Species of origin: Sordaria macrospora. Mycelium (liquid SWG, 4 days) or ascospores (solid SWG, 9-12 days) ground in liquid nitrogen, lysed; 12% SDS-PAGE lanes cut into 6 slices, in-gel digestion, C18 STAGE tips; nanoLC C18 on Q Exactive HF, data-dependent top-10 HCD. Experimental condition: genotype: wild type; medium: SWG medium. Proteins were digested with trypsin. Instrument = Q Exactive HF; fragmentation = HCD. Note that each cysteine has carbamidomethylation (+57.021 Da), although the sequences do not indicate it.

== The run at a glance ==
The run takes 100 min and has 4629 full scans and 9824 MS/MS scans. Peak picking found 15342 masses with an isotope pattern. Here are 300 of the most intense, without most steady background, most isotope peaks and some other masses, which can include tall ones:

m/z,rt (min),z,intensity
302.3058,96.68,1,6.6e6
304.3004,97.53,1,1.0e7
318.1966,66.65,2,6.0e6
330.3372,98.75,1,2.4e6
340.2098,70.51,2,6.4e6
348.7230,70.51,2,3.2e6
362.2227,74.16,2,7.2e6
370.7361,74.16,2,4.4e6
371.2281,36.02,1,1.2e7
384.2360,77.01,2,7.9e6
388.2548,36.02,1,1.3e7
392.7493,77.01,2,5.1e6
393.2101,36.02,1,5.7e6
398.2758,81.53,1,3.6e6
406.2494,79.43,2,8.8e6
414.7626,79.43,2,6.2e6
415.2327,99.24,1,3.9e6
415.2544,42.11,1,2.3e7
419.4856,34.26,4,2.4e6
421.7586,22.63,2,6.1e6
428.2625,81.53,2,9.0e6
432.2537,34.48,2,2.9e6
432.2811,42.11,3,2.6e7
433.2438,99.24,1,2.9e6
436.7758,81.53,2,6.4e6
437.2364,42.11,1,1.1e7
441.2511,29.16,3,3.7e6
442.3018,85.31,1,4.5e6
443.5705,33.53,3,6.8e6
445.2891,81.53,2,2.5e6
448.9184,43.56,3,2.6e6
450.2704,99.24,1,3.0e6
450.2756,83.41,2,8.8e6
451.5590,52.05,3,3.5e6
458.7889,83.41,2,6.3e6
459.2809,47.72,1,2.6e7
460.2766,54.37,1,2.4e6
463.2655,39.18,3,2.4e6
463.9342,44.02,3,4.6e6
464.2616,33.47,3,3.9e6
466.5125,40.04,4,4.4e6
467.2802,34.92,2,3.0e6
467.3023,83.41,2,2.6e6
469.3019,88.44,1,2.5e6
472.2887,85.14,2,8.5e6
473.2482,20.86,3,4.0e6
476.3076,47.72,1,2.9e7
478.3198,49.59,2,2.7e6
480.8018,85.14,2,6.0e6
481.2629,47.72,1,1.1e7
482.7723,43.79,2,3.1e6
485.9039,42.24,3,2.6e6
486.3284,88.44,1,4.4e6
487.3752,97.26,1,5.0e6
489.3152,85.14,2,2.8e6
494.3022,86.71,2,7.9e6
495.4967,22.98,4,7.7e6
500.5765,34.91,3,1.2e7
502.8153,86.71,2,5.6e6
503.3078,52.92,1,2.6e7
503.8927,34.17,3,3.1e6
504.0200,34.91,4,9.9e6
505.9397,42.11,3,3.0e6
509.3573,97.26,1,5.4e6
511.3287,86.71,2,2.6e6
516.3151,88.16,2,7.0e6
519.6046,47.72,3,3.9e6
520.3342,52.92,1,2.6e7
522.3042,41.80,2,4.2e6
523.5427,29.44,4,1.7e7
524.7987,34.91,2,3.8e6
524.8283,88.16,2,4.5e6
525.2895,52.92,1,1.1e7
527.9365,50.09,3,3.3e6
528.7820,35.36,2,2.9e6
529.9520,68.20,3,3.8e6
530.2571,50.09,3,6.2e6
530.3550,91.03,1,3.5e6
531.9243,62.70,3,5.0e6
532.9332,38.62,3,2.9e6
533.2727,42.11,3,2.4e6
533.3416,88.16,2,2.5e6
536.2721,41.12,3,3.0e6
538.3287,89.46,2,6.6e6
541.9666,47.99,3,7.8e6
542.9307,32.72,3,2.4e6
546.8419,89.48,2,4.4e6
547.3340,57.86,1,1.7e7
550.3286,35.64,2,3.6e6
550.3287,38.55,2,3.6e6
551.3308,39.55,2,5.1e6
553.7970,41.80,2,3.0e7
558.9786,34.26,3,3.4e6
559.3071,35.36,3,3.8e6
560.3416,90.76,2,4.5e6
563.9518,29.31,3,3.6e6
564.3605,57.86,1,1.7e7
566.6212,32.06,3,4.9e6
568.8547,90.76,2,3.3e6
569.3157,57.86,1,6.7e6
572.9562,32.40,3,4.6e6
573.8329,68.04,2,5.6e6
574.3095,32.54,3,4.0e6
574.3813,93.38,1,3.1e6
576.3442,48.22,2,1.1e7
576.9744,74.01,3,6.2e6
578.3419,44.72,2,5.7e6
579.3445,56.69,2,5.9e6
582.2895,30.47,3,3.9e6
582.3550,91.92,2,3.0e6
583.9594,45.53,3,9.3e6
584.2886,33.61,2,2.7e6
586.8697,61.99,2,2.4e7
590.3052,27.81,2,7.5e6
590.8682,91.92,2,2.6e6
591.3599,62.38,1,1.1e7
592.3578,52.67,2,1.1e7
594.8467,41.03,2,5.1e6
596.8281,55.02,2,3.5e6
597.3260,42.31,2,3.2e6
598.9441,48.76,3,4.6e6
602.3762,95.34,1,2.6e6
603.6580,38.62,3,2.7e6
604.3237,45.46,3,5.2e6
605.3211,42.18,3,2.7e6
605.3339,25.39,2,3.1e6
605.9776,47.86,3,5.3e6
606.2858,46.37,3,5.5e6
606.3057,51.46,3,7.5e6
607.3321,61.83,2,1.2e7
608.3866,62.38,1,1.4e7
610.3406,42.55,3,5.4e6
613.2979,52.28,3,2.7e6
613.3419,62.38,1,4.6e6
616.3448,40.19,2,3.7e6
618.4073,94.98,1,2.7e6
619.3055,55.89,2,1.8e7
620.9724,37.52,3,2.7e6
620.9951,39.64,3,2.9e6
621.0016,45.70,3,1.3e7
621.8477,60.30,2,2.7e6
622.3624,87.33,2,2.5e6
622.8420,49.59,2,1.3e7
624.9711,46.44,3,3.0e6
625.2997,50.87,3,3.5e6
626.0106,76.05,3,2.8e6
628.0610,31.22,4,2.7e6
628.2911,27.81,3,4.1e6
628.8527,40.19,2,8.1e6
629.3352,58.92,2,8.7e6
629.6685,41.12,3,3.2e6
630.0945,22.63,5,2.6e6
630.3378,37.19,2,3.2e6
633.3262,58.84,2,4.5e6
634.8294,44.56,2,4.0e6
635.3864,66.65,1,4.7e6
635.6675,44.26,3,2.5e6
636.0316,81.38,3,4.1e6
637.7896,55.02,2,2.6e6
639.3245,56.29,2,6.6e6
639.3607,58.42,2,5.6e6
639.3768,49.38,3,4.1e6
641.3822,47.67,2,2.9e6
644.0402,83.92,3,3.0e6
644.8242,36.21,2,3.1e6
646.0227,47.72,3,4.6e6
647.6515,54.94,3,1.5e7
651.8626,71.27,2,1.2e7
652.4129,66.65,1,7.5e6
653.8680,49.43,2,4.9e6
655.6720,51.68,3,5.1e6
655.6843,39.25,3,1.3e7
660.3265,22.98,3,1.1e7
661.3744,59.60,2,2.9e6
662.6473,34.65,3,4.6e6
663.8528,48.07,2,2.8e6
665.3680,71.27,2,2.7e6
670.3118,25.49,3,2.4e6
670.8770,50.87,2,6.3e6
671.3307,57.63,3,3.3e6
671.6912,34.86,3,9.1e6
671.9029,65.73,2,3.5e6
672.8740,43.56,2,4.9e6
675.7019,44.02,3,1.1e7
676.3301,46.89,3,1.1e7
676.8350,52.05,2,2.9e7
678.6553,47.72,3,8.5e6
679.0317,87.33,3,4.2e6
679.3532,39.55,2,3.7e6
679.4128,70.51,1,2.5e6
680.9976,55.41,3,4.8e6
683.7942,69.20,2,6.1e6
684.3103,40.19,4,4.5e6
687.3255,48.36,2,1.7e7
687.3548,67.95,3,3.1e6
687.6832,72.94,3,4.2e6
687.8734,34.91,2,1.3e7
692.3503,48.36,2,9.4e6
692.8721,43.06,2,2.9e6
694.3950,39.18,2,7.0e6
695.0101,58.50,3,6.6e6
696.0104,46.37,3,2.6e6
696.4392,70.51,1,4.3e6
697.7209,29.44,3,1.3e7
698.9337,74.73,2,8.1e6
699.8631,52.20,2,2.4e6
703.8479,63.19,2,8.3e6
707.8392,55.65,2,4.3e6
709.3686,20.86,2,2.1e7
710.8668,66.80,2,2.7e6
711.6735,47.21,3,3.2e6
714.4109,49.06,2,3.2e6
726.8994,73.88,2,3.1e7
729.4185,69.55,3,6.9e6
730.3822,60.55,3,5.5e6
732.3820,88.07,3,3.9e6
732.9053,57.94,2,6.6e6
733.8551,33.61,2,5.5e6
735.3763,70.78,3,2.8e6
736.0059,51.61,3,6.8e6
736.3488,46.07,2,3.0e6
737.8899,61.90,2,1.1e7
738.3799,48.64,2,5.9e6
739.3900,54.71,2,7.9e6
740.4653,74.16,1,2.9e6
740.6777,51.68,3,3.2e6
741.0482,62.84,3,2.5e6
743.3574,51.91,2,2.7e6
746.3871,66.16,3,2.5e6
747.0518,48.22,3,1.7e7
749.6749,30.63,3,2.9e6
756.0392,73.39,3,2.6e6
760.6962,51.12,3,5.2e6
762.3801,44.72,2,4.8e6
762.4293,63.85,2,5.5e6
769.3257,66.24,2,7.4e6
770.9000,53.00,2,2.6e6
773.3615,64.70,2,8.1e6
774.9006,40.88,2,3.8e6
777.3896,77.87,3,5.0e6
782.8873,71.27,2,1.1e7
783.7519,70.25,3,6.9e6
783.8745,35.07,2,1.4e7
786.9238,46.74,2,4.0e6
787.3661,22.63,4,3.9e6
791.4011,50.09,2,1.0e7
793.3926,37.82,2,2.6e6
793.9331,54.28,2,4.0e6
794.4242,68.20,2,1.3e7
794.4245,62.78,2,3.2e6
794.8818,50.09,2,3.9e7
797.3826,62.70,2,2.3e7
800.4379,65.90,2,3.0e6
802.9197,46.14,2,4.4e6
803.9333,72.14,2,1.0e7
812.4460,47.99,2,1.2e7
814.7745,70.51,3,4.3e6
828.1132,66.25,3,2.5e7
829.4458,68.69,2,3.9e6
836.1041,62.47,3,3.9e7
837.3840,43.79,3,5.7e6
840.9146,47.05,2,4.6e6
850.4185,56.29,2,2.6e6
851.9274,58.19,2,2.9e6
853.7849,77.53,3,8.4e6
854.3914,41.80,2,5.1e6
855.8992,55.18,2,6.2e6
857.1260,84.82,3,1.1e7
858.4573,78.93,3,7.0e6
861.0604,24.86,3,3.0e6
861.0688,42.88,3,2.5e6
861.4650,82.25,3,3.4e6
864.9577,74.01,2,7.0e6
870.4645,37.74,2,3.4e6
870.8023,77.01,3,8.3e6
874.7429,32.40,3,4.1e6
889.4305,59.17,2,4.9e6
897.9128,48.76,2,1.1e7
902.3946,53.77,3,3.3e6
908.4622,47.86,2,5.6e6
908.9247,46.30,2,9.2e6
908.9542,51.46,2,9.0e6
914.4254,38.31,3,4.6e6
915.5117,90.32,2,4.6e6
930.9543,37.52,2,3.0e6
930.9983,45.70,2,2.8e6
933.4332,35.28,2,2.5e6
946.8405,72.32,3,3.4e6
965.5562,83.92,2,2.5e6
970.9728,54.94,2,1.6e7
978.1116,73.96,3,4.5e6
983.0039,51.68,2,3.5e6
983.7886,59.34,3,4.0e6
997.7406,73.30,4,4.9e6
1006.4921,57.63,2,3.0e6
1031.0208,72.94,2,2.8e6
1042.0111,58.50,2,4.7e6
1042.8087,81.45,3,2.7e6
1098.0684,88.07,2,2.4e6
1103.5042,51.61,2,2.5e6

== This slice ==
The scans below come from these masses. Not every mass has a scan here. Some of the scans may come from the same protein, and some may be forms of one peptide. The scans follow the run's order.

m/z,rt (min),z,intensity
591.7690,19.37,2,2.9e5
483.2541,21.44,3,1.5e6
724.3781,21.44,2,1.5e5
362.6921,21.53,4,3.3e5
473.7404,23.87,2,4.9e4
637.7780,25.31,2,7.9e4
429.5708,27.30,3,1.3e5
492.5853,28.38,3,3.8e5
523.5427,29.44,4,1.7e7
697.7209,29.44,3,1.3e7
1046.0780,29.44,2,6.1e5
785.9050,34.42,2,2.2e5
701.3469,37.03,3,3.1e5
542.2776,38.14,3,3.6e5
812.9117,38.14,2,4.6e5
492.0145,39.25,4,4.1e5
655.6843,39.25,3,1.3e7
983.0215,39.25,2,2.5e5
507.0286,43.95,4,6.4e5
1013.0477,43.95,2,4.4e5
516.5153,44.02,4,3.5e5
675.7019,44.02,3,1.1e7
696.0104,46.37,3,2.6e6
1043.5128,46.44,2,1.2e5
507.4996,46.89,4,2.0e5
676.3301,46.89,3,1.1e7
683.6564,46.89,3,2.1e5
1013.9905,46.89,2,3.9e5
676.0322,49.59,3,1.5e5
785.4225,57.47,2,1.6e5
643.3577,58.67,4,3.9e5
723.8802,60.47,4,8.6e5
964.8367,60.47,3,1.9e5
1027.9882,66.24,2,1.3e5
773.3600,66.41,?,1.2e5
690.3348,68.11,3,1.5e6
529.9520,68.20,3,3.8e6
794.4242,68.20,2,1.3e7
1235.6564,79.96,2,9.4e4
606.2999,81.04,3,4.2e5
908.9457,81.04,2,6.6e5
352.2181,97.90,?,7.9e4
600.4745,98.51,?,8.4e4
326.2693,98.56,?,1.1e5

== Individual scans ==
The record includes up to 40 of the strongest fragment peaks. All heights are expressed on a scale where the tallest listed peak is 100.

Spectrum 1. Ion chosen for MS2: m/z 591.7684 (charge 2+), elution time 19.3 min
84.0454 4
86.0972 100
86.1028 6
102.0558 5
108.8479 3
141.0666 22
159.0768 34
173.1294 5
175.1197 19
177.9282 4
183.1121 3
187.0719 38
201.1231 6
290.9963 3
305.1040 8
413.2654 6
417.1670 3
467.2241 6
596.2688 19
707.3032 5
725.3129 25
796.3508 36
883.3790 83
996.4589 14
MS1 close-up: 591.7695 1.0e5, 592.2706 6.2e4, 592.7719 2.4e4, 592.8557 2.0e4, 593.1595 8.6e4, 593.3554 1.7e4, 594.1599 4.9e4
What each peak is:
84.0454: imm. E-H2O
86.0972: imm. L/I
102.0558: imm. E
159.0768: a2
173.1294: int(IS-CO)
175.1197: y1
183.1121: int(IS-H2O)
187.0719: b2
201.1231: int(IS)
467.2241: y3
596.2688: y4
707.3032: y5-H2O
725.3129: y5
796.3508: y6
883.3790: y7
996.4589: y8
Proposed peptides:
- GEISAEEYER (0.99)
Source protein: 5-methyltetrahydropteroyltriglutamate--homocysteine S-methyltransferase (SMACR_05345, A0A8S8ZWH3)

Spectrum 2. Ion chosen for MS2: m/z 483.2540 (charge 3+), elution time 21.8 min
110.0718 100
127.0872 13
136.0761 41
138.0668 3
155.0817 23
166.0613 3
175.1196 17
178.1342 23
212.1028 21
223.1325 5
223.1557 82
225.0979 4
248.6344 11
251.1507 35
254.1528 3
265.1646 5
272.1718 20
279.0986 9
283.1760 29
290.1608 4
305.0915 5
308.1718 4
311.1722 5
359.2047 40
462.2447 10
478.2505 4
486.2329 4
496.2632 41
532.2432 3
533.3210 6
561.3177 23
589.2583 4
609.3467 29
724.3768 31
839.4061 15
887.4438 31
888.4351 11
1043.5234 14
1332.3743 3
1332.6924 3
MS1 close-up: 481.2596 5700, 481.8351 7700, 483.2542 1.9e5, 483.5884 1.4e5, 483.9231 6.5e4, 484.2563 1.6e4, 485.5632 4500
What each peak is:
110.0718: imm. H
127.0872: int(GP-CO)
136.0761: imm. Y
155.0817: int(GP)
175.1196: y1
212.1028: int(GPG)
223.1557: a2
225.0979: int(HS)
248.6344: y4^2
251.1507: b2
272.1718: y2
279.0986: int(YD)
290.1608: b3-H2O
308.1718: b3
311.1722: int(GPGV)
359.2047: y3
462.2447: b5
478.2505: y4-H2O
496.2632: y4
532.2432: int(PGVYD)
533.3210: a6
561.3177: b6
609.3467: y5
724.3768: b7
839.4061: b8
887.4438: y7
1043.5234: y9
Proposed peptides:
- HIGPGVYDIHSPR (0.99)
Source protein: 5-methyltetrahydropteroyltriglutamate--homocysteine S-methyltransferase (SMACR_05345, A0A8S8ZWH3)

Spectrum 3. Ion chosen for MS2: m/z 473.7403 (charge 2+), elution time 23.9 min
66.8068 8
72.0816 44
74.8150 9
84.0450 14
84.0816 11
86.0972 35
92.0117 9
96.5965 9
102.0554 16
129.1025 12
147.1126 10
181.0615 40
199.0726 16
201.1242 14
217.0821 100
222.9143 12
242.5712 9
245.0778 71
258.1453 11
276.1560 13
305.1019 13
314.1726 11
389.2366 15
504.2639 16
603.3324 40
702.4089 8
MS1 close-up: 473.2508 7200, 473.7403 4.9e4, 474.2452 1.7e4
What each peak is:
72.0816: imm. V
84.0450: imm. E-H2O
84.0816: imm. K-NH3
86.0972: imm. L/I
102.0554: imm. E
129.1025: y1-H2O
147.1126: y1
217.0821: a2
245.0778: b2
258.1453: y2-H2O
276.1560: y2
314.1726: int(VVD)
389.2366: y3
504.2639: y4
603.3324: y5
702.4089: y6
Proposed peptides:
- DEVVDLEK (0.99)
Source protein: 5-methyltetrahydropteroyltriglutamate--homocysteine S-methyltransferase (SMACR_05345, A0A8S8ZWH3)

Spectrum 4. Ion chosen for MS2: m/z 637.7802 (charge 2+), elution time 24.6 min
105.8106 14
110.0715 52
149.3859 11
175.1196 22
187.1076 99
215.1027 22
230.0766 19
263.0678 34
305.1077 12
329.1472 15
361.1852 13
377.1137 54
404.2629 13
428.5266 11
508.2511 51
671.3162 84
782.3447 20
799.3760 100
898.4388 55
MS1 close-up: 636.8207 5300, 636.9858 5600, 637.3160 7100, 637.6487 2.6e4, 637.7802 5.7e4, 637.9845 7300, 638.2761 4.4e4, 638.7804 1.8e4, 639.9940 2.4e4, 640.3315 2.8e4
What each peak is:
175.1196: y1
230.0766: b2
263.0678: int(DM[Oxidation])
361.1852: y3
377.1137: b3
508.2511: y4
671.3162: y5
782.3447: y6-NH3
799.3760: y6
898.4388: y7
Proposed peptides:
- NDM[Oxidation]VQYFGER (0.99)
Source protein: 5-methyltetrahydropteroyltriglutamate--homocysteine S-methyltransferase (SMACR_05345, A0A8S8ZWH3)

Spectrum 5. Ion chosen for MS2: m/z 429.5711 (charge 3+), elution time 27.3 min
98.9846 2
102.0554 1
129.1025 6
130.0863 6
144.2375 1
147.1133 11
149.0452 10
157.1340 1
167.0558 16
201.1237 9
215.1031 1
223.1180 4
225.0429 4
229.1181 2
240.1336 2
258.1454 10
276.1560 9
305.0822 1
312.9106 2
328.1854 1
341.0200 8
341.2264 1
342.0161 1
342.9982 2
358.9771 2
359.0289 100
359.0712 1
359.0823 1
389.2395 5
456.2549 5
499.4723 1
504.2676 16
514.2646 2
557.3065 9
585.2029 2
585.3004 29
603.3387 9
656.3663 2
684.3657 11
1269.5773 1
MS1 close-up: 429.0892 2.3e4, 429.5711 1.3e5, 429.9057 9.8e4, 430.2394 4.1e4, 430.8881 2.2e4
Against scan 3, the neutral mass is about 340.23 Da heavier. Recurring here: scan 3's y1, y2, y3, y4 and y5. Moved by the same mass: that scan's b2 to 585.3004 (b5 here).
What each peak is:
102.0554: imm. E
129.1025: y1-H2O
130.0863: y1-NH3
147.1133: y1
157.1340: a2
258.1454: y2-H2O
276.1560: y2
328.1854: int(EVV)
341.2264: b3
389.2395: y3
456.2549: b4
504.2676: y4
514.2646: int(LRDE)
557.3065: a5
585.3004: b5
603.3387: y5
684.3657: b6
Proposed peptides:
- ALRDEVVDLEK (0.99)
Source protein: 5-methyltetrahydropteroyltriglutamate--homocysteine S-methyltransferase (SMACR_05345, A0A8S8ZWH3)

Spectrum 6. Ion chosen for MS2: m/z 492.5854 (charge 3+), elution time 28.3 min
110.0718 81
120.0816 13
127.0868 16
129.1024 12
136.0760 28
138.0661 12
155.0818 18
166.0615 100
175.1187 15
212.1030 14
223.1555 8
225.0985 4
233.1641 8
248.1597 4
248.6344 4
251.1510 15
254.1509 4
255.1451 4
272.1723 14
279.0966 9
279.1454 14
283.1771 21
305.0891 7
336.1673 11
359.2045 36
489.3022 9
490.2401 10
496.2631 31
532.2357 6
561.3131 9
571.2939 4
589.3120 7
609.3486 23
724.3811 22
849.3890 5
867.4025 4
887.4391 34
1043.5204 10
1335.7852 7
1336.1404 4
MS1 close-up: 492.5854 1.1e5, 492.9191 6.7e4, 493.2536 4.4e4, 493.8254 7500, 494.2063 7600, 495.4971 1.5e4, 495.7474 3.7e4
Against scan 2, this peptide measures about 27.99 Da heavier. The peaks in common include that scan's y1, y2, y3, y4, y4^2, y5, y7 and y9. Moved by the same mass: scan 2's b2 to 279.1454, b3 to 336.1673, b5 to 490.2401, b6 to 589.3120, b8 to 867.4025.
What each peak is:
110.0718: imm. H
127.0868: int(GP-CO)
136.0760: imm. Y
138.0661: a1
155.0818: int(GP)
166.0615: b1
175.1187: y1
212.1030: int(GPG)
225.0985: int(HS)
248.6344: y4^2
251.1510: a2
254.1509: int(PGV)
255.1451: y2-NH3
272.1723: y2
279.0966: int(YD)
279.1454: b2
336.1673: b3
359.2045: y3
490.2401: b5
496.2631: y4
561.3131: a6
571.2939: b6-H2O
589.3120: b6
609.3486: y5
724.3811: y6
849.3890: b8-H2O
867.4025: b8
887.4391: y7
1043.5204: y9
Proposed peptides:
- [Formyl]-HIGPGVYDIHSPR (0.85)
- none of these (0.15)
Source protein: 5-methyltetrahydropteroyltriglutamate--homocysteine S-methyltransferase (SMACR_05345, A0A8S8ZWH3)

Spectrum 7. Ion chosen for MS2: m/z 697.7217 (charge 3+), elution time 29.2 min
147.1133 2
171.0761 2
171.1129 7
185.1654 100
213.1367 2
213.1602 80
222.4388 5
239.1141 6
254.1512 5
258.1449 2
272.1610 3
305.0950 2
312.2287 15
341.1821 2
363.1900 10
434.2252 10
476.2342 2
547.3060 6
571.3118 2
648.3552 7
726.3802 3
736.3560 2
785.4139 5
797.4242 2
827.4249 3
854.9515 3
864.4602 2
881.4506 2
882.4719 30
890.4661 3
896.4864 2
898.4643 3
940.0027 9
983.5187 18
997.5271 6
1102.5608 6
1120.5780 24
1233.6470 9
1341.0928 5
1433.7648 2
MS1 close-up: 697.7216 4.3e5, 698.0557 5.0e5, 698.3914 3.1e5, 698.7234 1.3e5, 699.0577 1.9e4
What each peak is:
147.1133: y1
171.1129: int(VA)
185.1654: a2
213.1602: b2
239.1141: int(HT)
254.1512: int(VAT-H2O)
258.1449: y2-H2O
272.1610: int(VAT)
312.2287: b3
363.1900: y3
434.2252: y4
547.3060: y5
648.3552: y6
785.4139: y7
854.9515: y16^2
864.4602: y8-H2O
881.4506: y17-H2O^2
882.4719: y8
890.4661: y17^2
940.0027: y18^2
983.5187: y9
1102.5608: y10-H2O
1120.5780: y10
1233.6470: y11
1433.7648: y13
Proposed peptides:
- VIVATSSSLLHTPHTLASEK (0.99)
Source protein: 5-methyltetrahydropteroyltriglutamate--homocysteine S-methyltransferase (SMACR_05345, A0A8S8ZWH3)

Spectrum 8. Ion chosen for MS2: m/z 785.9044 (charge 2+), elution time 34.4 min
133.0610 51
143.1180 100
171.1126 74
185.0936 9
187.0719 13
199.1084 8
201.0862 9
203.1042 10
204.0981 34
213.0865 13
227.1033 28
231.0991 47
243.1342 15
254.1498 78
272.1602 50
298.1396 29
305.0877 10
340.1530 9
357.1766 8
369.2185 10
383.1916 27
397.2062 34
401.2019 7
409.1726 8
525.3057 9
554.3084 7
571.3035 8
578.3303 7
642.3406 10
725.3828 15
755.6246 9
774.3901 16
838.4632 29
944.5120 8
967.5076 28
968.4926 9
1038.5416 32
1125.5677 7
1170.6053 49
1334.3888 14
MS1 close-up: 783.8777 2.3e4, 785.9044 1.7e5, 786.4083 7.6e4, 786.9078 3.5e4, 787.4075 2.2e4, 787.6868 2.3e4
What each peak is:
133.0610: y1
143.1180: a2
171.1126: b2
187.0719: y2-NH3
199.1084: int(EP-CO)
201.0862: int(EA)
203.1042: int(TE-CO)
204.0981: y2
213.0865: int(TE-H2O)
227.1033: int(EP)
231.0991: int(TE)
243.1342: int(EL)
254.1498: b3-H2O
272.1602: b3
298.1396: int(PEA)
383.1916: b4-H2O
397.2062: int(PEAV)
401.2019: b4
525.3057: int(PEAVK)
774.3901: y7
944.5120: y9
1125.5677: b11
1170.6053: y11
Proposed peptides:
- AVTEPEAVKAELEAN (0.99)
Source protein: 5-methyltetrahydropteroyltriglutamate--homocysteine S-methyltransferase (SMACR_05345, A0A8S8ZWH3)

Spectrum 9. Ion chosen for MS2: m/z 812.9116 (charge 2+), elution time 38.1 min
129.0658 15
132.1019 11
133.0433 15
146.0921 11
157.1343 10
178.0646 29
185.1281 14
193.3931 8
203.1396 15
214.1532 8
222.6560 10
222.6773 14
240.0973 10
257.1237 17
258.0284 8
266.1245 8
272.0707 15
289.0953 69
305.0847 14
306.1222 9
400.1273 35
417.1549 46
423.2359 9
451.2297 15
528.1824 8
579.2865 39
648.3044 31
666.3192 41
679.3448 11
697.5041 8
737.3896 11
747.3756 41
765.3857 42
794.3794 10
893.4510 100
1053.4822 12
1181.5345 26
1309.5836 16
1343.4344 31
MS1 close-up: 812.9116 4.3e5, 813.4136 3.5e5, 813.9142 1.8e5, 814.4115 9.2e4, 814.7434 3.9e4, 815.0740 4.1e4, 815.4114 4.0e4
What each peak is:
132.1019: y1
133.0433: imm. C(cam)
185.1281: y2-H2O
203.1396: y2
257.1237: int(QQ)
266.1245: int(HQ)
289.0953: int(QC)
417.1549: int(QCQ)
423.2359: a4
451.2297: b4
579.2865: b5
648.3044: b6-H2O
666.3192: b6
737.3896: a7
747.3756: b13^2
765.3857: b7
893.4510: b8
1053.4822: b9
1181.5345: b10
1309.5836: b11
Proposed peptides:
- VDVHQSVQCQQLAL (0.99)
Source protein: 5-methyltetrahydropteroyltriglutamate--homocysteine S-methyltransferase (SMACR_05345, A0A8S8ZWH3)

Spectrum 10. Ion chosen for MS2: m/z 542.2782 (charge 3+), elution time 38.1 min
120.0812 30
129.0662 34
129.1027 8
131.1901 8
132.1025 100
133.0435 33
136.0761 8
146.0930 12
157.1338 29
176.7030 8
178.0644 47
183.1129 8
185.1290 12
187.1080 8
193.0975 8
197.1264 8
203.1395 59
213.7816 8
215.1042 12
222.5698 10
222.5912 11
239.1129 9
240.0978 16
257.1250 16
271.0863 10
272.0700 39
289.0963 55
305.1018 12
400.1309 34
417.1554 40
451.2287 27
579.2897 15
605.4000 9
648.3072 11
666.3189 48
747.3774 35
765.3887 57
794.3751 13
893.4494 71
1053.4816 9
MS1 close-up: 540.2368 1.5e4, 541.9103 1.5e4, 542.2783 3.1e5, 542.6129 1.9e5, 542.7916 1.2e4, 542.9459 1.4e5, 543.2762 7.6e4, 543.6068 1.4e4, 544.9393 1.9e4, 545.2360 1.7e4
The same neutral mass as scan 9, at another charge and at about the same time. The peaks in common include scan 9's b4, b5, b6, b7, b8, b9, y1 and y2.
What each peak is:
132.1025: y1
133.0435: imm. C(cam)
185.1290: y2-H2O
187.1080: a2
203.1395: y2
215.1042: b2
257.1250: int(QQ)
289.0963: int(QC)
417.1554: int(QCQ)
451.2287: b4
579.2897: b5
648.3072: b6-H2O
666.3189: b6
747.3774: b7-H2O
765.3887: b7
893.4494: b8
1053.4816: b9
Proposed peptides:
- VDVHQSVQCQQLAL (0.99)
Source protein: 5-methyltetrahydropteroyltriglutamate--homocysteine S-methyltransferase (SMACR_05345, A0A8S8ZWH3)

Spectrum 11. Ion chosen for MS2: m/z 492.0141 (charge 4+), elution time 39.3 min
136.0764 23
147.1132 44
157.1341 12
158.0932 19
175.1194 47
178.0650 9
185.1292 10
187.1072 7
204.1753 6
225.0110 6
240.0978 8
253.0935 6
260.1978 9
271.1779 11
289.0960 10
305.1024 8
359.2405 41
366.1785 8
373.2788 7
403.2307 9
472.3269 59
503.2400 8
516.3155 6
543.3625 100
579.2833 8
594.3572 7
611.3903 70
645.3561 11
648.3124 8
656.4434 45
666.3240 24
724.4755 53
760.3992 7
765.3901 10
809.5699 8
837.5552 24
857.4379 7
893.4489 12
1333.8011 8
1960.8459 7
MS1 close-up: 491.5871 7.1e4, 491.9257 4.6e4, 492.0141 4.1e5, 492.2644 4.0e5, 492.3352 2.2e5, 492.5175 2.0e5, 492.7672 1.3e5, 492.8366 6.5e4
Compared with scan 10, the neutral mass is about 340.21 Da heavier. Recurring here: that scan's b5, b6, b7 and b8. Moved by the same mass: scan 10's y1 to 472.3269 (y4 here), y2 to 543.3625 (y5 here).
What each peak is:
157.1341: int(LA-CO)
158.0932: y1-NH3
175.1194: y1
185.1292: int(LA)
187.1072: a2
271.1779: y2-NH3
289.0960: int(QC)
359.2405: y3
472.3269: y4
543.3625: y5
579.2833: b5
648.3124: b6-H2O
656.4434: y6
666.3240: b6
765.3901: b7
893.4489: b8
Proposed peptides:
- VDVHQSVQCQQLALALR (0.99)
Source protein: 5-methyltetrahydropteroyltriglutamate--homocysteine S-methyltransferase (SMACR_05345, A0A8S8ZWH3)

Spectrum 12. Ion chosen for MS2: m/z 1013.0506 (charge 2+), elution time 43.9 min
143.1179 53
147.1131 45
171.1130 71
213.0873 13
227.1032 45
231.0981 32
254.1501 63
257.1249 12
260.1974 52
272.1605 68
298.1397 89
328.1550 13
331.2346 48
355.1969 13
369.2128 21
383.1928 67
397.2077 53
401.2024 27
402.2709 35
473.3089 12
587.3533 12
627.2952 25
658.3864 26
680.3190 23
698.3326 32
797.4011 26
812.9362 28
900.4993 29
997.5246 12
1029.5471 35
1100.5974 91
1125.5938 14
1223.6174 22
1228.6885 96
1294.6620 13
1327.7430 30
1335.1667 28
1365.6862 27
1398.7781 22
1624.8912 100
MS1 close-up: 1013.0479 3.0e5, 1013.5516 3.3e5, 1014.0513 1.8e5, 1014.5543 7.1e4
Compared with scan 8, this peptide measures about 454.29 Da heavier. The peaks in common include that scan's b2, b3 and b4. Moved by the same mass: that scan's y1 to 587.3533 (y6 here), y2 to 658.3864 (y7 here), y7 to 1228.6885 (y12 here), y9 to 1398.7781 (y14 here), y11 to 1624.8912 (y16 here).
What each peak is:
143.1179: a2
147.1131: y1
171.1130: b2
213.0873: int(TE-H2O)
227.1032: int(EP)
231.0981: int(TE)
254.1501: b3-H2O
257.1249: int(ANA)
260.1974: y2
272.1605: b3
298.1397: int(PEA)
331.2346: y3
383.1928: b4-H2O
397.2077: int(PEAV)
401.2024: b4
402.2709: y4
473.3089: y5
587.3533: y6
627.2952: b6
658.3864: y7
680.3190: b7-H2O
698.3326: b7
797.4011: b8
812.9362: y16^2
900.4993: y9
1029.5471: y10
1100.5974: y11
1125.5938: b11
1228.6885: y12
1327.7430: y13
1398.7781: y14
1624.8912: y16
Proposed peptides:
- AVTEPEAVKAELEANAAAIK (0.99)
Source protein: 5-methyltetrahydropteroyltriglutamate--homocysteine S-methyltransferase (SMACR_05345, A0A8S8ZWH3)

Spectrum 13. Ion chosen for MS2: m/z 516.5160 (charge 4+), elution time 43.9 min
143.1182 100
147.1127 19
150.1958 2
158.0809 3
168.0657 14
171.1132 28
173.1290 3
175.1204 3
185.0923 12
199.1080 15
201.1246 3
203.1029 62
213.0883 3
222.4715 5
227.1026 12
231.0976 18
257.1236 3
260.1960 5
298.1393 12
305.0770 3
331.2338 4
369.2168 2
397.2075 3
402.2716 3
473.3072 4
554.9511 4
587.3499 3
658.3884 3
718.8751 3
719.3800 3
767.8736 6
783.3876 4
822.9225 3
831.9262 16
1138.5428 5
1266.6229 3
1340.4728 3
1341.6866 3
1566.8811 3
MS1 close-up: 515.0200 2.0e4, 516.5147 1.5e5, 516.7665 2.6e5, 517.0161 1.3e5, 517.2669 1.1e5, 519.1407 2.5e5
Relative to scan 12, the neutral mass is about 37.95 Da heavier. Shared peaks include scan 12's b2, y1, y2, y3, y4, y5, y6 and y7. Shifted by that mass, divided by the ion's charge: scan 12's y11 to 1138.5428, y12 to 1266.6229, y16^2 to 831.9262.
What each peak is:
143.1182: a2
147.1127: y1
171.1132: b2
173.1290: int(VT-CO)
199.1080: int(EP-CO)
201.1246: int(VT)
203.1029: int(TE-CO)
213.0883: int(TE-H2O)
227.1026: int(EP)
231.0976: int(TE)
257.1236: int(ANA)
260.1960: y2
298.1393: int(PEA)
331.2338: y3
397.2075: int(PEAV)
402.2716: y4
473.3072: y5
554.9511: y16^3
587.3499: y6
658.3884: y7
718.8751: y14^2
719.3800: y14^2 M+1
783.3876: y15^2
822.9225: y16-H2O^2
831.9262: y16^2
1138.5428: y11
1266.6229: y12
Proposed peptides:
- AVTEPEAVKAELEANAAAIK and a calcium ion in place of two protons (+37.947 Da), position not fixed by the fragments (0.90)
Source protein: 5-methyltetrahydropteroyltriglutamate--homocysteine S-methyltransferase (SMACR_05345, A0A8S8ZWH3)

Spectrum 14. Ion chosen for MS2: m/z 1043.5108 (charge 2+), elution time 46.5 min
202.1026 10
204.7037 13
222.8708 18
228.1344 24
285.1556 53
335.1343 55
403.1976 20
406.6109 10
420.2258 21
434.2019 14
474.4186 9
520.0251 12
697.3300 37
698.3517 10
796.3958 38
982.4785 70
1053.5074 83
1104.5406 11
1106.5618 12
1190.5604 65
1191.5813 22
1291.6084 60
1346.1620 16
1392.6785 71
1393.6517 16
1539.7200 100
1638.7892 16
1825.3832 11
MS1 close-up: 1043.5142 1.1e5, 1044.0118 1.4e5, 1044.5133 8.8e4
What each peak is:
228.1344: b2
285.1556: b3
335.1343: int(NGY)
434.2019: int(NGYV)
697.3300: y6
796.3958: y7
982.4785: y8
1053.5074: y9
1104.5406: b10
1190.5604: y10
1291.6084: y11
1392.6785: y12
1539.7200: y13
1638.7892: y14
Proposed peptides:
- LNGYVFTTHAWVQSYGSR (0.99)
Source protein: 5-methyltetrahydropteroyltriglutamate--homocysteine S-methyltransferase (SMACR_05345, A0A8S8ZWH3)

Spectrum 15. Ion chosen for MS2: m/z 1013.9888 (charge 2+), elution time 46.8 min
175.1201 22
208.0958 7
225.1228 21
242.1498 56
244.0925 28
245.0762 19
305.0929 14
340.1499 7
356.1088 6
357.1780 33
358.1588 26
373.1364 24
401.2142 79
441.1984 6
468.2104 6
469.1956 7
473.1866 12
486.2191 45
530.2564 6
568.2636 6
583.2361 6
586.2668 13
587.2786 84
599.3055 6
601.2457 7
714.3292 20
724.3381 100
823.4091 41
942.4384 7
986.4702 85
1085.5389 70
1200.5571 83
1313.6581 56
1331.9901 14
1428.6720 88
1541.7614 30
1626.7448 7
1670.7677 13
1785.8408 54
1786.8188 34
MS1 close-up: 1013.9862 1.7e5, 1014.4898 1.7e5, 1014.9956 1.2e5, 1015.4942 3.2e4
What each peak is:
175.1201: y1
225.1228: b2-NH3
242.1498: b2
244.0925: int(QD)
245.0762: int(DE)
340.1499: b3-NH3
357.1780: b3
358.1588: int(DEL)
373.1364: int(QDE)
401.2142: y3
468.2104: b4-H2O
469.1956: b4-NH3
473.1866: int(DELD)
486.2191: b4
530.2564: y4
587.2786: y5
599.3055: b5
714.3292: b6
724.3381: y6
823.4091: y7
942.4384: b8
986.4702: y8
1085.5389: y9
1200.5571: y10
1313.6581: y11
1428.6720: y12
1541.7614: y13
1626.7448: b14
1785.8408: y15
Proposed peptides:
- IQDELDLDVYVHGEPER (0.99)
Source protein: 5-methyltetrahydropteroyltriglutamate--homocysteine S-methyltransferase (SMACR_05345, A0A8S8ZWH3)

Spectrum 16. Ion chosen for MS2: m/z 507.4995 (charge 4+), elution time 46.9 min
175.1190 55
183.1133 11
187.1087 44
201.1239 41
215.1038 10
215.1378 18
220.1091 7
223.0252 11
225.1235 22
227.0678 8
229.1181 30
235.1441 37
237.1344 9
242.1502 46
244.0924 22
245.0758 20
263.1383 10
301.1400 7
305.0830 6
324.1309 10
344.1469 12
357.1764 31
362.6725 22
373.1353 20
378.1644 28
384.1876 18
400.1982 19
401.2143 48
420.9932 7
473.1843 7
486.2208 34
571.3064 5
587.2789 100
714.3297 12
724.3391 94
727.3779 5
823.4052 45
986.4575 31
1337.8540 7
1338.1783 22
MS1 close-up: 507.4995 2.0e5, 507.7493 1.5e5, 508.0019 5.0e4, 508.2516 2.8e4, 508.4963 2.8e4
Same neutral mass as scan 15, in a different charge state and at about the same time. The peaks in common include that scan's b3, b4, b6, y1, y3, y5, y6 and y7.
What each peak is:
175.1190: y1
187.1087: int(DV-CO)
201.1239: int(LD-CO)
215.1038: int(DV)
225.1235: b2-NH3
227.0678: int(DE-H2O)
229.1181: int(LD)
235.1441: int(VY-CO)
237.1344: int(VH)
242.1502: b2
244.0924: int(QD)
245.0758: int(DE)
263.1383: int(VY)
324.1309: int(HGE)
344.1469: int(DLD)
357.1764: b3
362.6725: y6^2
373.1353: int(QDE)
378.1644: int(DVY)
384.1876: y3-NH3
400.1982: int(YVH)
401.2143: y3
473.1843: int(DELD)
486.2208: b4
587.2789: y5
714.3297: b6
724.3391: y6
823.4052: y7
Proposed peptides:
- IQDELDLDVYVHGEPER (0.99)
Source protein: 5-methyltetrahydropteroyltriglutamate--homocysteine S-methyltransferase (SMACR_05345, A0A8S8ZWH3)

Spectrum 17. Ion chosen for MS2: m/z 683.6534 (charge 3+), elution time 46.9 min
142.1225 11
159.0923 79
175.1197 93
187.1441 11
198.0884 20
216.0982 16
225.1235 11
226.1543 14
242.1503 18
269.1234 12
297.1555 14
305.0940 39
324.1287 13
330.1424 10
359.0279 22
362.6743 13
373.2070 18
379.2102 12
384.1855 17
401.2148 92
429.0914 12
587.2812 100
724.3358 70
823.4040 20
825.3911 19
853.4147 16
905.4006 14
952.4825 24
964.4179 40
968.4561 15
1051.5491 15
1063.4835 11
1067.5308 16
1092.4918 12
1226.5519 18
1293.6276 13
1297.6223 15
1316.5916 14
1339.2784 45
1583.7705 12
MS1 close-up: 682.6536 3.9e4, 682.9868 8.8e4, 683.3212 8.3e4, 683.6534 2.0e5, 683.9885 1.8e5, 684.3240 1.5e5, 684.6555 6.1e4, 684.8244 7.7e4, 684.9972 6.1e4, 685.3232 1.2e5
Against scan 16, this peptide measures about 21.97 Da heavier. Shared peaks include that scan's b2, y1, y3, y5, y6, y6^2 and y7.
What each peak is:
175.1197: y1
225.1235: b2-NH3
242.1503: b2
324.1287: int(HGE)
362.6743: y6^2
384.1855: y3-NH3
401.2148: y3
587.2812: y5
724.3358: y6
823.4040: y7
964.4179: b8
968.4561: y16^2
1063.4835: b9
1067.5308: y9-H2O
1226.5519: b10
Proposed peptides:
- IQDELDLDVYVHGEPER + a sodium ion in place of a proton (+21.982 Da) (site open) (0.90)
Source protein: 5-methyltetrahydropteroyltriglutamate--homocysteine S-methyltransferase (SMACR_05345, A0A8S8ZWH3)

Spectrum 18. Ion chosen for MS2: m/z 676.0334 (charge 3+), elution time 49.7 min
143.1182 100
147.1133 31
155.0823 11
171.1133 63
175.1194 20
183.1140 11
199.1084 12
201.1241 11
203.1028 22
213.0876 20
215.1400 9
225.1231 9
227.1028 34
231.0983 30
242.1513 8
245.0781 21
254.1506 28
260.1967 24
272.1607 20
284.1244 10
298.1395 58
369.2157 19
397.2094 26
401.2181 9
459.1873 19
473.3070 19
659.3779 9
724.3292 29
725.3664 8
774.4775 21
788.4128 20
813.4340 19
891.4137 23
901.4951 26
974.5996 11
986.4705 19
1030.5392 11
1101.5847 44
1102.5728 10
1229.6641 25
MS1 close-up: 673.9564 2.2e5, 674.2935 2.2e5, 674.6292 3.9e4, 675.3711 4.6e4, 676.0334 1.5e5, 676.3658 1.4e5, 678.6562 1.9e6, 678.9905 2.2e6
Relative to scan 12, the neutral mass is about 0.99 Da heavier. The peaks in common include that scan's b2, b3, y1, y2 and y5. Shifted by that mass: scan 12's y7 to 659.3779, y9 to 901.4951, y10 to 1030.5392, y11 to 1101.5847, y12 to 1229.6641.
What each peak is:
143.1182: a2
147.1133: y1
171.1133: b2
183.1140: int(VT-H2O)
199.1084: int(EP-CO)
201.1241: int(VT)
203.1028: int(TE-CO)
213.0876: int(TE-H2O)
227.1028: int(EP)
231.0983: int(TE)
254.1506: b3-H2O
260.1967: y2
272.1607: b3
298.1395: int(PEA)
397.2094: int(PEAV)
473.3070: y5
659.3779: y7
788.4128: y8
813.4340: y16^2
901.4951: y9
1030.5392: y10
1101.5847: y11
1229.6641: y12
Proposed peptides:
- AVTEPEAVKAELEAN[Deamidated]AAAIK (0.98)
Source protein: 5-methyltetrahydropteroyltriglutamate--homocysteine S-methyltransferase (SMACR_05345, A0A8S8ZWH3)

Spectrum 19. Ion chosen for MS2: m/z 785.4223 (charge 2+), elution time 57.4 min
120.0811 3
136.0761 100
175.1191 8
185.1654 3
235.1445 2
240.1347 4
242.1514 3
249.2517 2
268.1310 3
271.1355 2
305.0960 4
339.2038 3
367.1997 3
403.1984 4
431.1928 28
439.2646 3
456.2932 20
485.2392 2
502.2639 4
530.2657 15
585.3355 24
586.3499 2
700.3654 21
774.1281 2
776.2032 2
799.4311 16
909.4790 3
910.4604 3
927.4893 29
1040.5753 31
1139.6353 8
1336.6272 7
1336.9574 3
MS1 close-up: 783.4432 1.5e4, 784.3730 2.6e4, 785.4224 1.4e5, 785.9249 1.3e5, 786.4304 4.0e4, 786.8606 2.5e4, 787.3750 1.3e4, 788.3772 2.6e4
What each peak is:
136.0761: imm. Y
175.1191: y1
240.1347: a3
242.1514: int(IQ)
268.1310: b3
403.1984: a4
431.1928: b4
439.2646: y4-NH3
456.2932: y4
502.2639: a5
530.2657: b5
585.3355: y5
700.3654: y6
799.4311: y7
909.4790: y8-H2O
910.4604: y8-NH3
927.4893: y8
1040.5753: y9
1139.6353: y10
Proposed peptides:
- N[Ammonia-loss]GIYVIQVDEPALR (0.70)
- none of these (0.30)
Source protein: 5-methyltetrahydropteroyltriglutamate--homocysteine S-methyltransferase (SMACR_05345, A0A8S8ZWH3), if the peptide is right

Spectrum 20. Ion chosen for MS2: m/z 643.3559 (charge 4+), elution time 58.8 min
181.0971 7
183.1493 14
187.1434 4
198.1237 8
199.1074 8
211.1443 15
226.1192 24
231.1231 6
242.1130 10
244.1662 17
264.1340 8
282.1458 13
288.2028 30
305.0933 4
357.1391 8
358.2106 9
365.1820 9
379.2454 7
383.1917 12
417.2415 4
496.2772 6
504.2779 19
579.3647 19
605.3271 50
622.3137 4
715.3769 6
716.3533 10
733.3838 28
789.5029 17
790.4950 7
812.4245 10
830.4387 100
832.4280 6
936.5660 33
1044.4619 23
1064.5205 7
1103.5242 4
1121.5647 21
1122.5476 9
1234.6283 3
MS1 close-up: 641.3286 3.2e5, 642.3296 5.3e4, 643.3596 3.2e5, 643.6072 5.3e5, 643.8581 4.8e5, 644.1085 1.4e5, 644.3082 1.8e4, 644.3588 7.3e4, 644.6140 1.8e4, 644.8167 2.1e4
What each peak is:
181.0971: int(PT-H2O)
183.1493: int(LP-CO)
198.1237: int(PQ-CO)
199.1074: int(PT)
211.1443: int(LP)
226.1192: int(PQ)
288.2028: y2
358.2106: int(PLF)
379.2454: b3
417.2415: y3
504.2779: y4
579.3647: b5
605.3271: y5
715.3769: y6-H2O
716.3533: y6-NH3
733.3838: y6
789.5029: b7
812.4245: y7-H2O
830.4387: y7
936.5660: b8
1064.5205: y9
1121.5647: y10
1234.6283: y11
Proposed peptides:
- KHLSLPLFPTTTIGSFPQTSEIR (0.99)
Source protein: 5-methyltetrahydropteroyltriglutamate--homocysteine S-methyltransferase (SMACR_05345, A0A8S8ZWH3)

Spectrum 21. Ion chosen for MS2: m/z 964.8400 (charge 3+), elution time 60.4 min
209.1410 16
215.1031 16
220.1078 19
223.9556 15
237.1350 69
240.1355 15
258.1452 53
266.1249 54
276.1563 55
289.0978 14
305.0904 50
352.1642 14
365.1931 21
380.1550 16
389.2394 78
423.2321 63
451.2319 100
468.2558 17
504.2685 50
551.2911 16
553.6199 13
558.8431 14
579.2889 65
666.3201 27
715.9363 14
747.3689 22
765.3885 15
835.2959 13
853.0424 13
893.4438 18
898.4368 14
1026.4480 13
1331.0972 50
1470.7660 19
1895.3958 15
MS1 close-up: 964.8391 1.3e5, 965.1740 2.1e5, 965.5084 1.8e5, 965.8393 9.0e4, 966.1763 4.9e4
Relative to scan 11, this peptide measures about 927.47 Da heavier. The peaks in common include scan 11's b5, b6, b7 and b8.
What each peak is:
209.1410: int(VH-CO)
215.1031: b2
237.1350: int(VH)
258.1452: y2-H2O
266.1249: int(HQ)
276.1563: y2
289.0978: int(QC)
352.1642: int(DVH)
365.1931: int(VHQ)
389.2394: y3
451.2319: b4
504.2685: y4
551.2911: a5
579.2889: b5
666.3201: b6
747.3689: b13^2
765.3885: b7
893.4438: b8
Proposed peptides:
- VDVHQSVQCQQLALALRDEVVDLEK (0.90)
Source protein: 5-methyltetrahydropteroyltriglutamate--homocysteine S-methyltransferase (SMACR_05345, A0A8S8ZWH3)

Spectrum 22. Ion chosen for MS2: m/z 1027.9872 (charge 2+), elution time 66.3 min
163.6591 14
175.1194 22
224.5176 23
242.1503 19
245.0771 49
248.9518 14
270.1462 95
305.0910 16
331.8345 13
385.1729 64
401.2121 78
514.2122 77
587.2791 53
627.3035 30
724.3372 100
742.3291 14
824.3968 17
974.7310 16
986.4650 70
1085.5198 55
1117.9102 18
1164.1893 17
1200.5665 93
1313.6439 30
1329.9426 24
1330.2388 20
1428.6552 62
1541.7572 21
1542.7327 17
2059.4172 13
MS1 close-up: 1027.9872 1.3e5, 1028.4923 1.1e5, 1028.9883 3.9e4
Against scan 16, this peptide measures about 27.99 Da heavier. The peaks in common include that scan's y1, y3, y5 and y6. Shifted by that mass: that scan's b2 to 270.1462, b3 to 385.1729, b4 to 514.2122, b6 to 742.3291.
What each peak is:
175.1194: y1
242.1503: a2
245.0771: int(DE)
270.1462: b2
385.1729: b3
401.2121: y3
514.2122: b4
587.2791: y5
627.3035: b5
724.3372: y6
742.3291: b6
986.4650: y8
1085.5198: y9
1200.5665: y10
1313.6439: y11
1428.6552: y12
1541.7572: y13
Proposed peptides:
- [Formyl]-IQDELDLDVYVHGEPER (0.90)
Source protein: 5-methyltetrahydropteroyltriglutamate--homocysteine S-methyltransferase (SMACR_05345, A0A8S8ZWH3)

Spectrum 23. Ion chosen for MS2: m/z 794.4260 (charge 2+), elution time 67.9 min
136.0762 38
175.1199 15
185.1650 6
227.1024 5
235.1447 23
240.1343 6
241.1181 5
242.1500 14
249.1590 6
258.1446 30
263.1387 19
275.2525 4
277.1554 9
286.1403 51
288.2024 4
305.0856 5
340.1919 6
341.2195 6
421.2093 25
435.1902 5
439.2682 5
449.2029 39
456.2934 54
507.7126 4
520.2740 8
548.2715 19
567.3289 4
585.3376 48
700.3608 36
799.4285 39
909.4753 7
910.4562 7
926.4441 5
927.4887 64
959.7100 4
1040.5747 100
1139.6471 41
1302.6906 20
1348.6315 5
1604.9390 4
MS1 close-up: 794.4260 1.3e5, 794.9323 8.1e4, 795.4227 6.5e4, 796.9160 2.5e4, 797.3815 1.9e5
What each peak is:
136.0762: imm. Y
175.1199: y1
227.1024: int(EP)
235.1447: int(YV-CO)
242.1500: int(IQ)
249.1590: int(IY-CO)
258.1446: a3
263.1387: int(YV)
277.1554: int(IY)
286.1403: b3
288.2024: y2
341.2195: int(VIQ)
421.2093: a4
439.2682: y4-NH3
449.2029: b4
456.2934: y4
520.2740: a5
548.2715: b5
567.3289: y5-H2O
585.3376: y5
700.3608: y6
799.4285: y7
909.4753: y8-H2O
910.4562: y8-NH3
927.4887: y8
1040.5747: y9
1139.6471: y10
1302.6906: y11
Proposed peptides:
- N[Deamidated]GIYVIQVDEPALR (0.98)
Source protein: 5-methyltetrahydropteroyltriglutamate--homocysteine S-methyltransferase (SMACR_05345, A0A8S8ZWH3)

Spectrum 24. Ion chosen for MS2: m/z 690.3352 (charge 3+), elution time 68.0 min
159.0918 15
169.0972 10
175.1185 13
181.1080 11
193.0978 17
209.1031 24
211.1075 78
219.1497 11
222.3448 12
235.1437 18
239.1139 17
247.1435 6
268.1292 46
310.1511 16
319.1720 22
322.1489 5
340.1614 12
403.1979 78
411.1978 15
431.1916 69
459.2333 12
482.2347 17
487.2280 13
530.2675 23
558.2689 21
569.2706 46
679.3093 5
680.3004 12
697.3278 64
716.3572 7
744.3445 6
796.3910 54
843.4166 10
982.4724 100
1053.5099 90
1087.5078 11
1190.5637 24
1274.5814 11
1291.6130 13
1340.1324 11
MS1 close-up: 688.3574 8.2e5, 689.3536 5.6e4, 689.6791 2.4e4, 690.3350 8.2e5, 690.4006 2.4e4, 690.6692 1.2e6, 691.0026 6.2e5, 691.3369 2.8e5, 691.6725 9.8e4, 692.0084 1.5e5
Relative to scan 14, the neutral mass is about 17.02 Da lighter. The peaks in common include that scan's y6, y7, y8, y9, y10 and y11. Moved by the same mass: that scan's b2 to 211.1075, b3 to 268.1292, b10 to 1087.5078.
What each peak is:
159.0918: imm. W
175.1185: y1
181.1080: int(HA-CO)
193.0978: b2-H2O
209.1031: int(HA)
211.1075: b2
219.1497: int(VF-CO)
239.1139: int(TH)
247.1435: int(VF)
268.1292: b3
310.1511: int(THA)
319.1720: y3
340.1614: y6-H2O^2
403.1979: a4
411.1978: int(TTHA)
431.1916: b4
482.2347: y4
487.2280: int(FTTH)
530.2675: b5
569.2706: y5
679.3093: y6-H2O
680.3004: y6-NH3
697.3278: y6
796.3910: y7
982.4724: y8
1053.5099: y9
1087.5078: b10
1190.5637: y10
1274.5814: y11-NH3
1291.6130: y11
Proposed peptides:
- LN[Ammonia-loss]GYVFTTHAWVQSYGSR (0.75)
- none of these (0.25)
Source protein: 5-methyltetrahydropteroyltriglutamate--homocysteine S-methyltransferase (SMACR_05345, A0A8S8ZWH3), if the peptide is right

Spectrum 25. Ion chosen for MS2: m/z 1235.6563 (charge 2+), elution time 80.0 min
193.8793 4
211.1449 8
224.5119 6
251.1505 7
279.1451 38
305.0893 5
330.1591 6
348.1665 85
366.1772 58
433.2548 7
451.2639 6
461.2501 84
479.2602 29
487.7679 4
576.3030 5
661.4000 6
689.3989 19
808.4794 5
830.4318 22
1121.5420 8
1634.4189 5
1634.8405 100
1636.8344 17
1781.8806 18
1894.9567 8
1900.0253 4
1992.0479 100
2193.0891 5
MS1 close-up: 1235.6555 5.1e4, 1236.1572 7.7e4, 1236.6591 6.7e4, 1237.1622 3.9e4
What each peak is:
211.1449: int(LP)
251.1505: a2
279.1451: b2
348.1665: b3-H2O
366.1772: b3
451.2639: a4
461.2501: b4-H2O
479.2602: b4
576.3030: b5
661.4000: a6
689.3989: b6
830.4318: y7
1121.5420: y10
1634.8405: y15
1781.8806: y16
1894.9567: y17
1992.0479: y18
Proposed peptides:
- [Formyl]-HLSLPLFPTTTIGSFPQTSEIR (0.40)
- none of these (0.60)
Source protein: 5-methyltetrahydropteroyltriglutamate--homocysteine S-methyltransferase (SMACR_05345, A0A8S8ZWH3), if the peptide is right

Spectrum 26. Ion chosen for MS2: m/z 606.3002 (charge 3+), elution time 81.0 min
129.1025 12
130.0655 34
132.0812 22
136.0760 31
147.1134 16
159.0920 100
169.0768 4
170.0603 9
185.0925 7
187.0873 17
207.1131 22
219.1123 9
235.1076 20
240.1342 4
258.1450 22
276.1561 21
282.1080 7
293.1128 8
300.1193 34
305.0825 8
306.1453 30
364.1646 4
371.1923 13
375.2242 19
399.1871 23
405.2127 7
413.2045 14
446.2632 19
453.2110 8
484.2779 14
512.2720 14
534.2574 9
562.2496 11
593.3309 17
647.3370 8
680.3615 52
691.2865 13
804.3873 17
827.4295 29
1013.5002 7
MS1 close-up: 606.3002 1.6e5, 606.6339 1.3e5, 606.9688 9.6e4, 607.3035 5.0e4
What each peak is:
129.1025: y1-H2O
136.0760: imm. Y
147.1134: y1
159.0920: imm. W
185.0925: int(PS)
207.1131: int(FS-CO)
219.1123: int(FA)
235.1076: int(FS)
258.1450: y2-H2O
276.1561: y2
282.1080: int(PSD-H2O)
293.1128: int(YE)
300.1193: int(PSD)
306.1453: int(SFA)
375.2242: y3
399.1871: int(PSDV)
405.2127: y7-H2O^2
413.2045: b4
446.2632: y4
453.2110: int(FSFA)
484.2779: a5
512.2720: b5
562.2496: int(PSDVY)
593.3309: y5
680.3615: y6
804.3873: b7
827.4295: y7
1013.5002: y8
Proposed peptides:
- LPSDVYEWFSFAVEK (0.99)
Source protein: 5-methyltetrahydropteroyltriglutamate--homocysteine S-methyltransferase (SMACR_05345, A0A8S8ZWH3)

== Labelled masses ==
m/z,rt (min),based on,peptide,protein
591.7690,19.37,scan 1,GEISAEEYER,5-methyltetrahydropteroyltriglutamate--homocysteine S-methyltransferase (A0A8S8ZWH3)
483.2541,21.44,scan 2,HIGPGVYDIHSPR,5-methyltetrahydropteroyltriglutamate--homocysteine S-methyltransferase (A0A8S8ZWH3)
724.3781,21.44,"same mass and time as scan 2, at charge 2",HIGPGVYDIHSPR,5-methyltetrahydropteroyltriglutamate--homocysteine S-methyltransferase (A0A8S8ZWH3)
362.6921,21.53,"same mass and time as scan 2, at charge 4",HIGPGVYDIHSPR,5-methyltetrahydropteroyltriglutamate--homocysteine S-methyltransferase (A0A8S8ZWH3)
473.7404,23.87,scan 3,DEVVDLEK,5-methyltetrahydropteroyltriglutamate--homocysteine S-methyltransferase (A0A8S8ZWH3)
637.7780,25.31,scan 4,NDM[Oxidation]VQYFGER,5-methyltetrahydropteroyltriglutamate--homocysteine S-methyltransferase (A0A8S8ZWH3)
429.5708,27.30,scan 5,ALRDEVVDLEK,5-methyltetrahydropteroyltriglutamate--homocysteine S-methyltransferase (A0A8S8ZWH3)
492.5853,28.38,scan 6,[Formyl]-HIGPGVYDIHSPR,5-methyltetrahydropteroyltriglutamate--homocysteine S-methyltransferase (A0A8S8ZWH3)
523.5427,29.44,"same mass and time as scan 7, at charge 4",VIVATSSSLLHTPHTLASEK,5-methyltetrahydropteroyltriglutamate--homocysteine S-methyltransferase (A0A8S8ZWH3)
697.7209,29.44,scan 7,VIVATSSSLLHTPHTLASEK,5-methyltetrahydropteroyltriglutamate--homocysteine S-methyltransferase (A0A8S8ZWH3)
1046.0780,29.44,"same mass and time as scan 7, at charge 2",VIVATSSSLLHTPHTLASEK,5-methyltetrahydropteroyltriglutamate--homocysteine S-methyltransferase (A0A8S8ZWH3)
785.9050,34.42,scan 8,AVTEPEAVKAELEAN,5-methyltetrahydropteroyltriglutamate--homocysteine S-methyltransferase (A0A8S8ZWH3)
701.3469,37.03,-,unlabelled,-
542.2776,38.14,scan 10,VDVHQSVQCQQLAL,5-methyltetrahydropteroyltriglutamate--homocysteine S-methyltransferase (A0A8S8ZWH3)
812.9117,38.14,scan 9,VDVHQSVQCQQLAL,5-methyltetrahydropteroyltriglutamate--homocysteine S-methyltransferase (A0A8S8ZWH3)
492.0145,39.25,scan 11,VDVHQSVQCQQLALALR,5-methyltetrahydropteroyltriglutamate--homocysteine S-methyltransferase (A0A8S8ZWH3)
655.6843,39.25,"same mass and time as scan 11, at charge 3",VDVHQSVQCQQLALALR,5-methyltetrahydropteroyltriglutamate--homocysteine S-methyltransferase (A0A8S8ZWH3)
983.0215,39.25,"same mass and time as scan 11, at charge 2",VDVHQSVQCQQLALALR,5-methyltetrahydropteroyltriglutamate--homocysteine S-methyltransferase (A0A8S8ZWH3)
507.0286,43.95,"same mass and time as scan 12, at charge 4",AVTEPEAVKAELEANAAAIK,5-methyltetrahydropteroyltriglutamate--homocysteine S-methyltransferase (A0A8S8ZWH3)
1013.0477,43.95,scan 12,AVTEPEAVKAELEANAAAIK,5-methyltetrahydropteroyltriglutamate--homocysteine S-methyltransferase (A0A8S8ZWH3)
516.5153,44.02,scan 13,AVTEPEAVKAELEANAAAIK with a calcium ion in place of two protons (+37.947 Da); the site is not settled,5-methyltetrahydropteroyltriglutamate--homocysteine S-methyltransferase (A0A8S8ZWH3)
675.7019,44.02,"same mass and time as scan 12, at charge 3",AVTEPEAVKAELEANAAAIK,5-methyltetrahydropteroyltriglutamate--homocysteine S-methyltransferase (A0A8S8ZWH3)
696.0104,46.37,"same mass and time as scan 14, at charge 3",LNGYVFTTHAWVQSYGSR,5-methyltetrahydropteroyltriglutamate--homocysteine S-methyltransferase (A0A8S8ZWH3)
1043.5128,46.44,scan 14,LNGYVFTTHAWVQSYGSR,5-methyltetrahydropteroyltriglutamate--homocysteine S-methyltransferase (A0A8S8ZWH3)
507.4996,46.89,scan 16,IQDELDLDVYVHGEPER,5-methyltetrahydropteroyltriglutamate--homocysteine S-methyltransferase (A0A8S8ZWH3)
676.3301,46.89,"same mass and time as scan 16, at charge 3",IQDELDLDVYVHGEPER,5-methyltetrahydropteroyltriglutamate--homocysteine S-methyltransferase (A0A8S8ZWH3)
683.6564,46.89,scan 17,IQDELDLDVYVHGEPER + a sodium ion in place of a proton (+21.982 Da) (site open),5-methyltetrahydropteroyltriglutamate--homocysteine S-methyltransferase (A0A8S8ZWH3)
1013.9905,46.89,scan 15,IQDELDLDVYVHGEPER,5-methyltetrahydropteroyltriglutamate--homocysteine S-methyltransferase (A0A8S8ZWH3)
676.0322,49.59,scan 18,AVTEPEAVKAELEAN[Deamidated]AAAIK,5-methyltetrahydropteroyltriglutamate--homocysteine S-methyltransferase (A0A8S8ZWH3)
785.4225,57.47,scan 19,N[Ammonia-loss]GIYVIQVDEPALR (uncertain),"5-methyltetrahydropteroyltriglutamate--homocysteine S-methyltransferase (A0A8S8ZWH3), if the peptide is right"
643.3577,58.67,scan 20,KHLSLPLFPTTTIGSFPQTSEIR,5-methyltetrahydropteroyltriglutamate--homocysteine S-methyltransferase (A0A8S8ZWH3)
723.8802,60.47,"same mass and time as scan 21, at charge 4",VDVHQSVQCQQLALALRDEVVDLEK,5-methyltetrahydropteroyltriglutamate--homocysteine S-methyltransferase (A0A8S8ZWH3)
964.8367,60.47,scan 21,VDVHQSVQCQQLALALRDEVVDLEK,5-methyltetrahydropteroyltriglutamate--homocysteine S-methyltransferase (A0A8S8ZWH3)
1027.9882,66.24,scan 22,[Formyl]-IQDELDLDVYVHGEPER,5-methyltetrahydropteroyltriglutamate--homocysteine S-methyltransferase (A0A8S8ZWH3)
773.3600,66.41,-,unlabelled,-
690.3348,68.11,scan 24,LN[Ammonia-loss]GYVFTTHAWVQSYGSR (uncertain),"5-methyltetrahydropteroyltriglutamate--homocysteine S-methyltransferase (A0A8S8ZWH3), if the peptide is right"
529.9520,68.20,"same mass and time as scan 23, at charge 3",N[Deamidated]GIYVIQVDEPALR,5-methyltetrahydropteroyltriglutamate--homocysteine S-methyltransferase (A0A8S8ZWH3)
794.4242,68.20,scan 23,N[Deamidated]GIYVIQVDEPALR,5-methyltetrahydropteroyltriglutamate--homocysteine S-methyltransferase (A0A8S8ZWH3)
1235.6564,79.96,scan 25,[Formyl]-HLSLPLFPTTTIGSFPQTSEIR (only a guess),"5-methyltetrahydropteroyltriglutamate--homocysteine S-methyltransferase (A0A8S8ZWH3), if the peptide is right"
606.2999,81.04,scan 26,LPSDVYEWFSFAVEK,5-methyltetrahydropteroyltriglutamate--homocysteine S-methyltransferase (A0A8S8ZWH3)
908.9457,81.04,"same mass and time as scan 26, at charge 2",LPSDVYEWFSFAVEK,5-methyltetrahydropteroyltriglutamate--homocysteine S-methyltransferase (A0A8S8ZWH3)
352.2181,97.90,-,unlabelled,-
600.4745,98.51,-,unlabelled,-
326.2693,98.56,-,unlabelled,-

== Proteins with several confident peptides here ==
- Scans 1, 2, 3, 4, 5, 6, 7, 8, 9, 10, 11, 12, 13, 14, 15, 16, 17, 18, 20, 21, 22, 23 and 26: 16 peptides of 5-methyltetrahydropteroyltriglutamate--homocysteine S-methyltransferase (SMACR_05345, A0A8S8ZWH3). These scans cover residues 325-344, 346-360, 370-389, 429-451, 460-469, 481-525, 576-614 and 696-708 of its 769 residues. Scans 19, 24 and 25 may belong here too.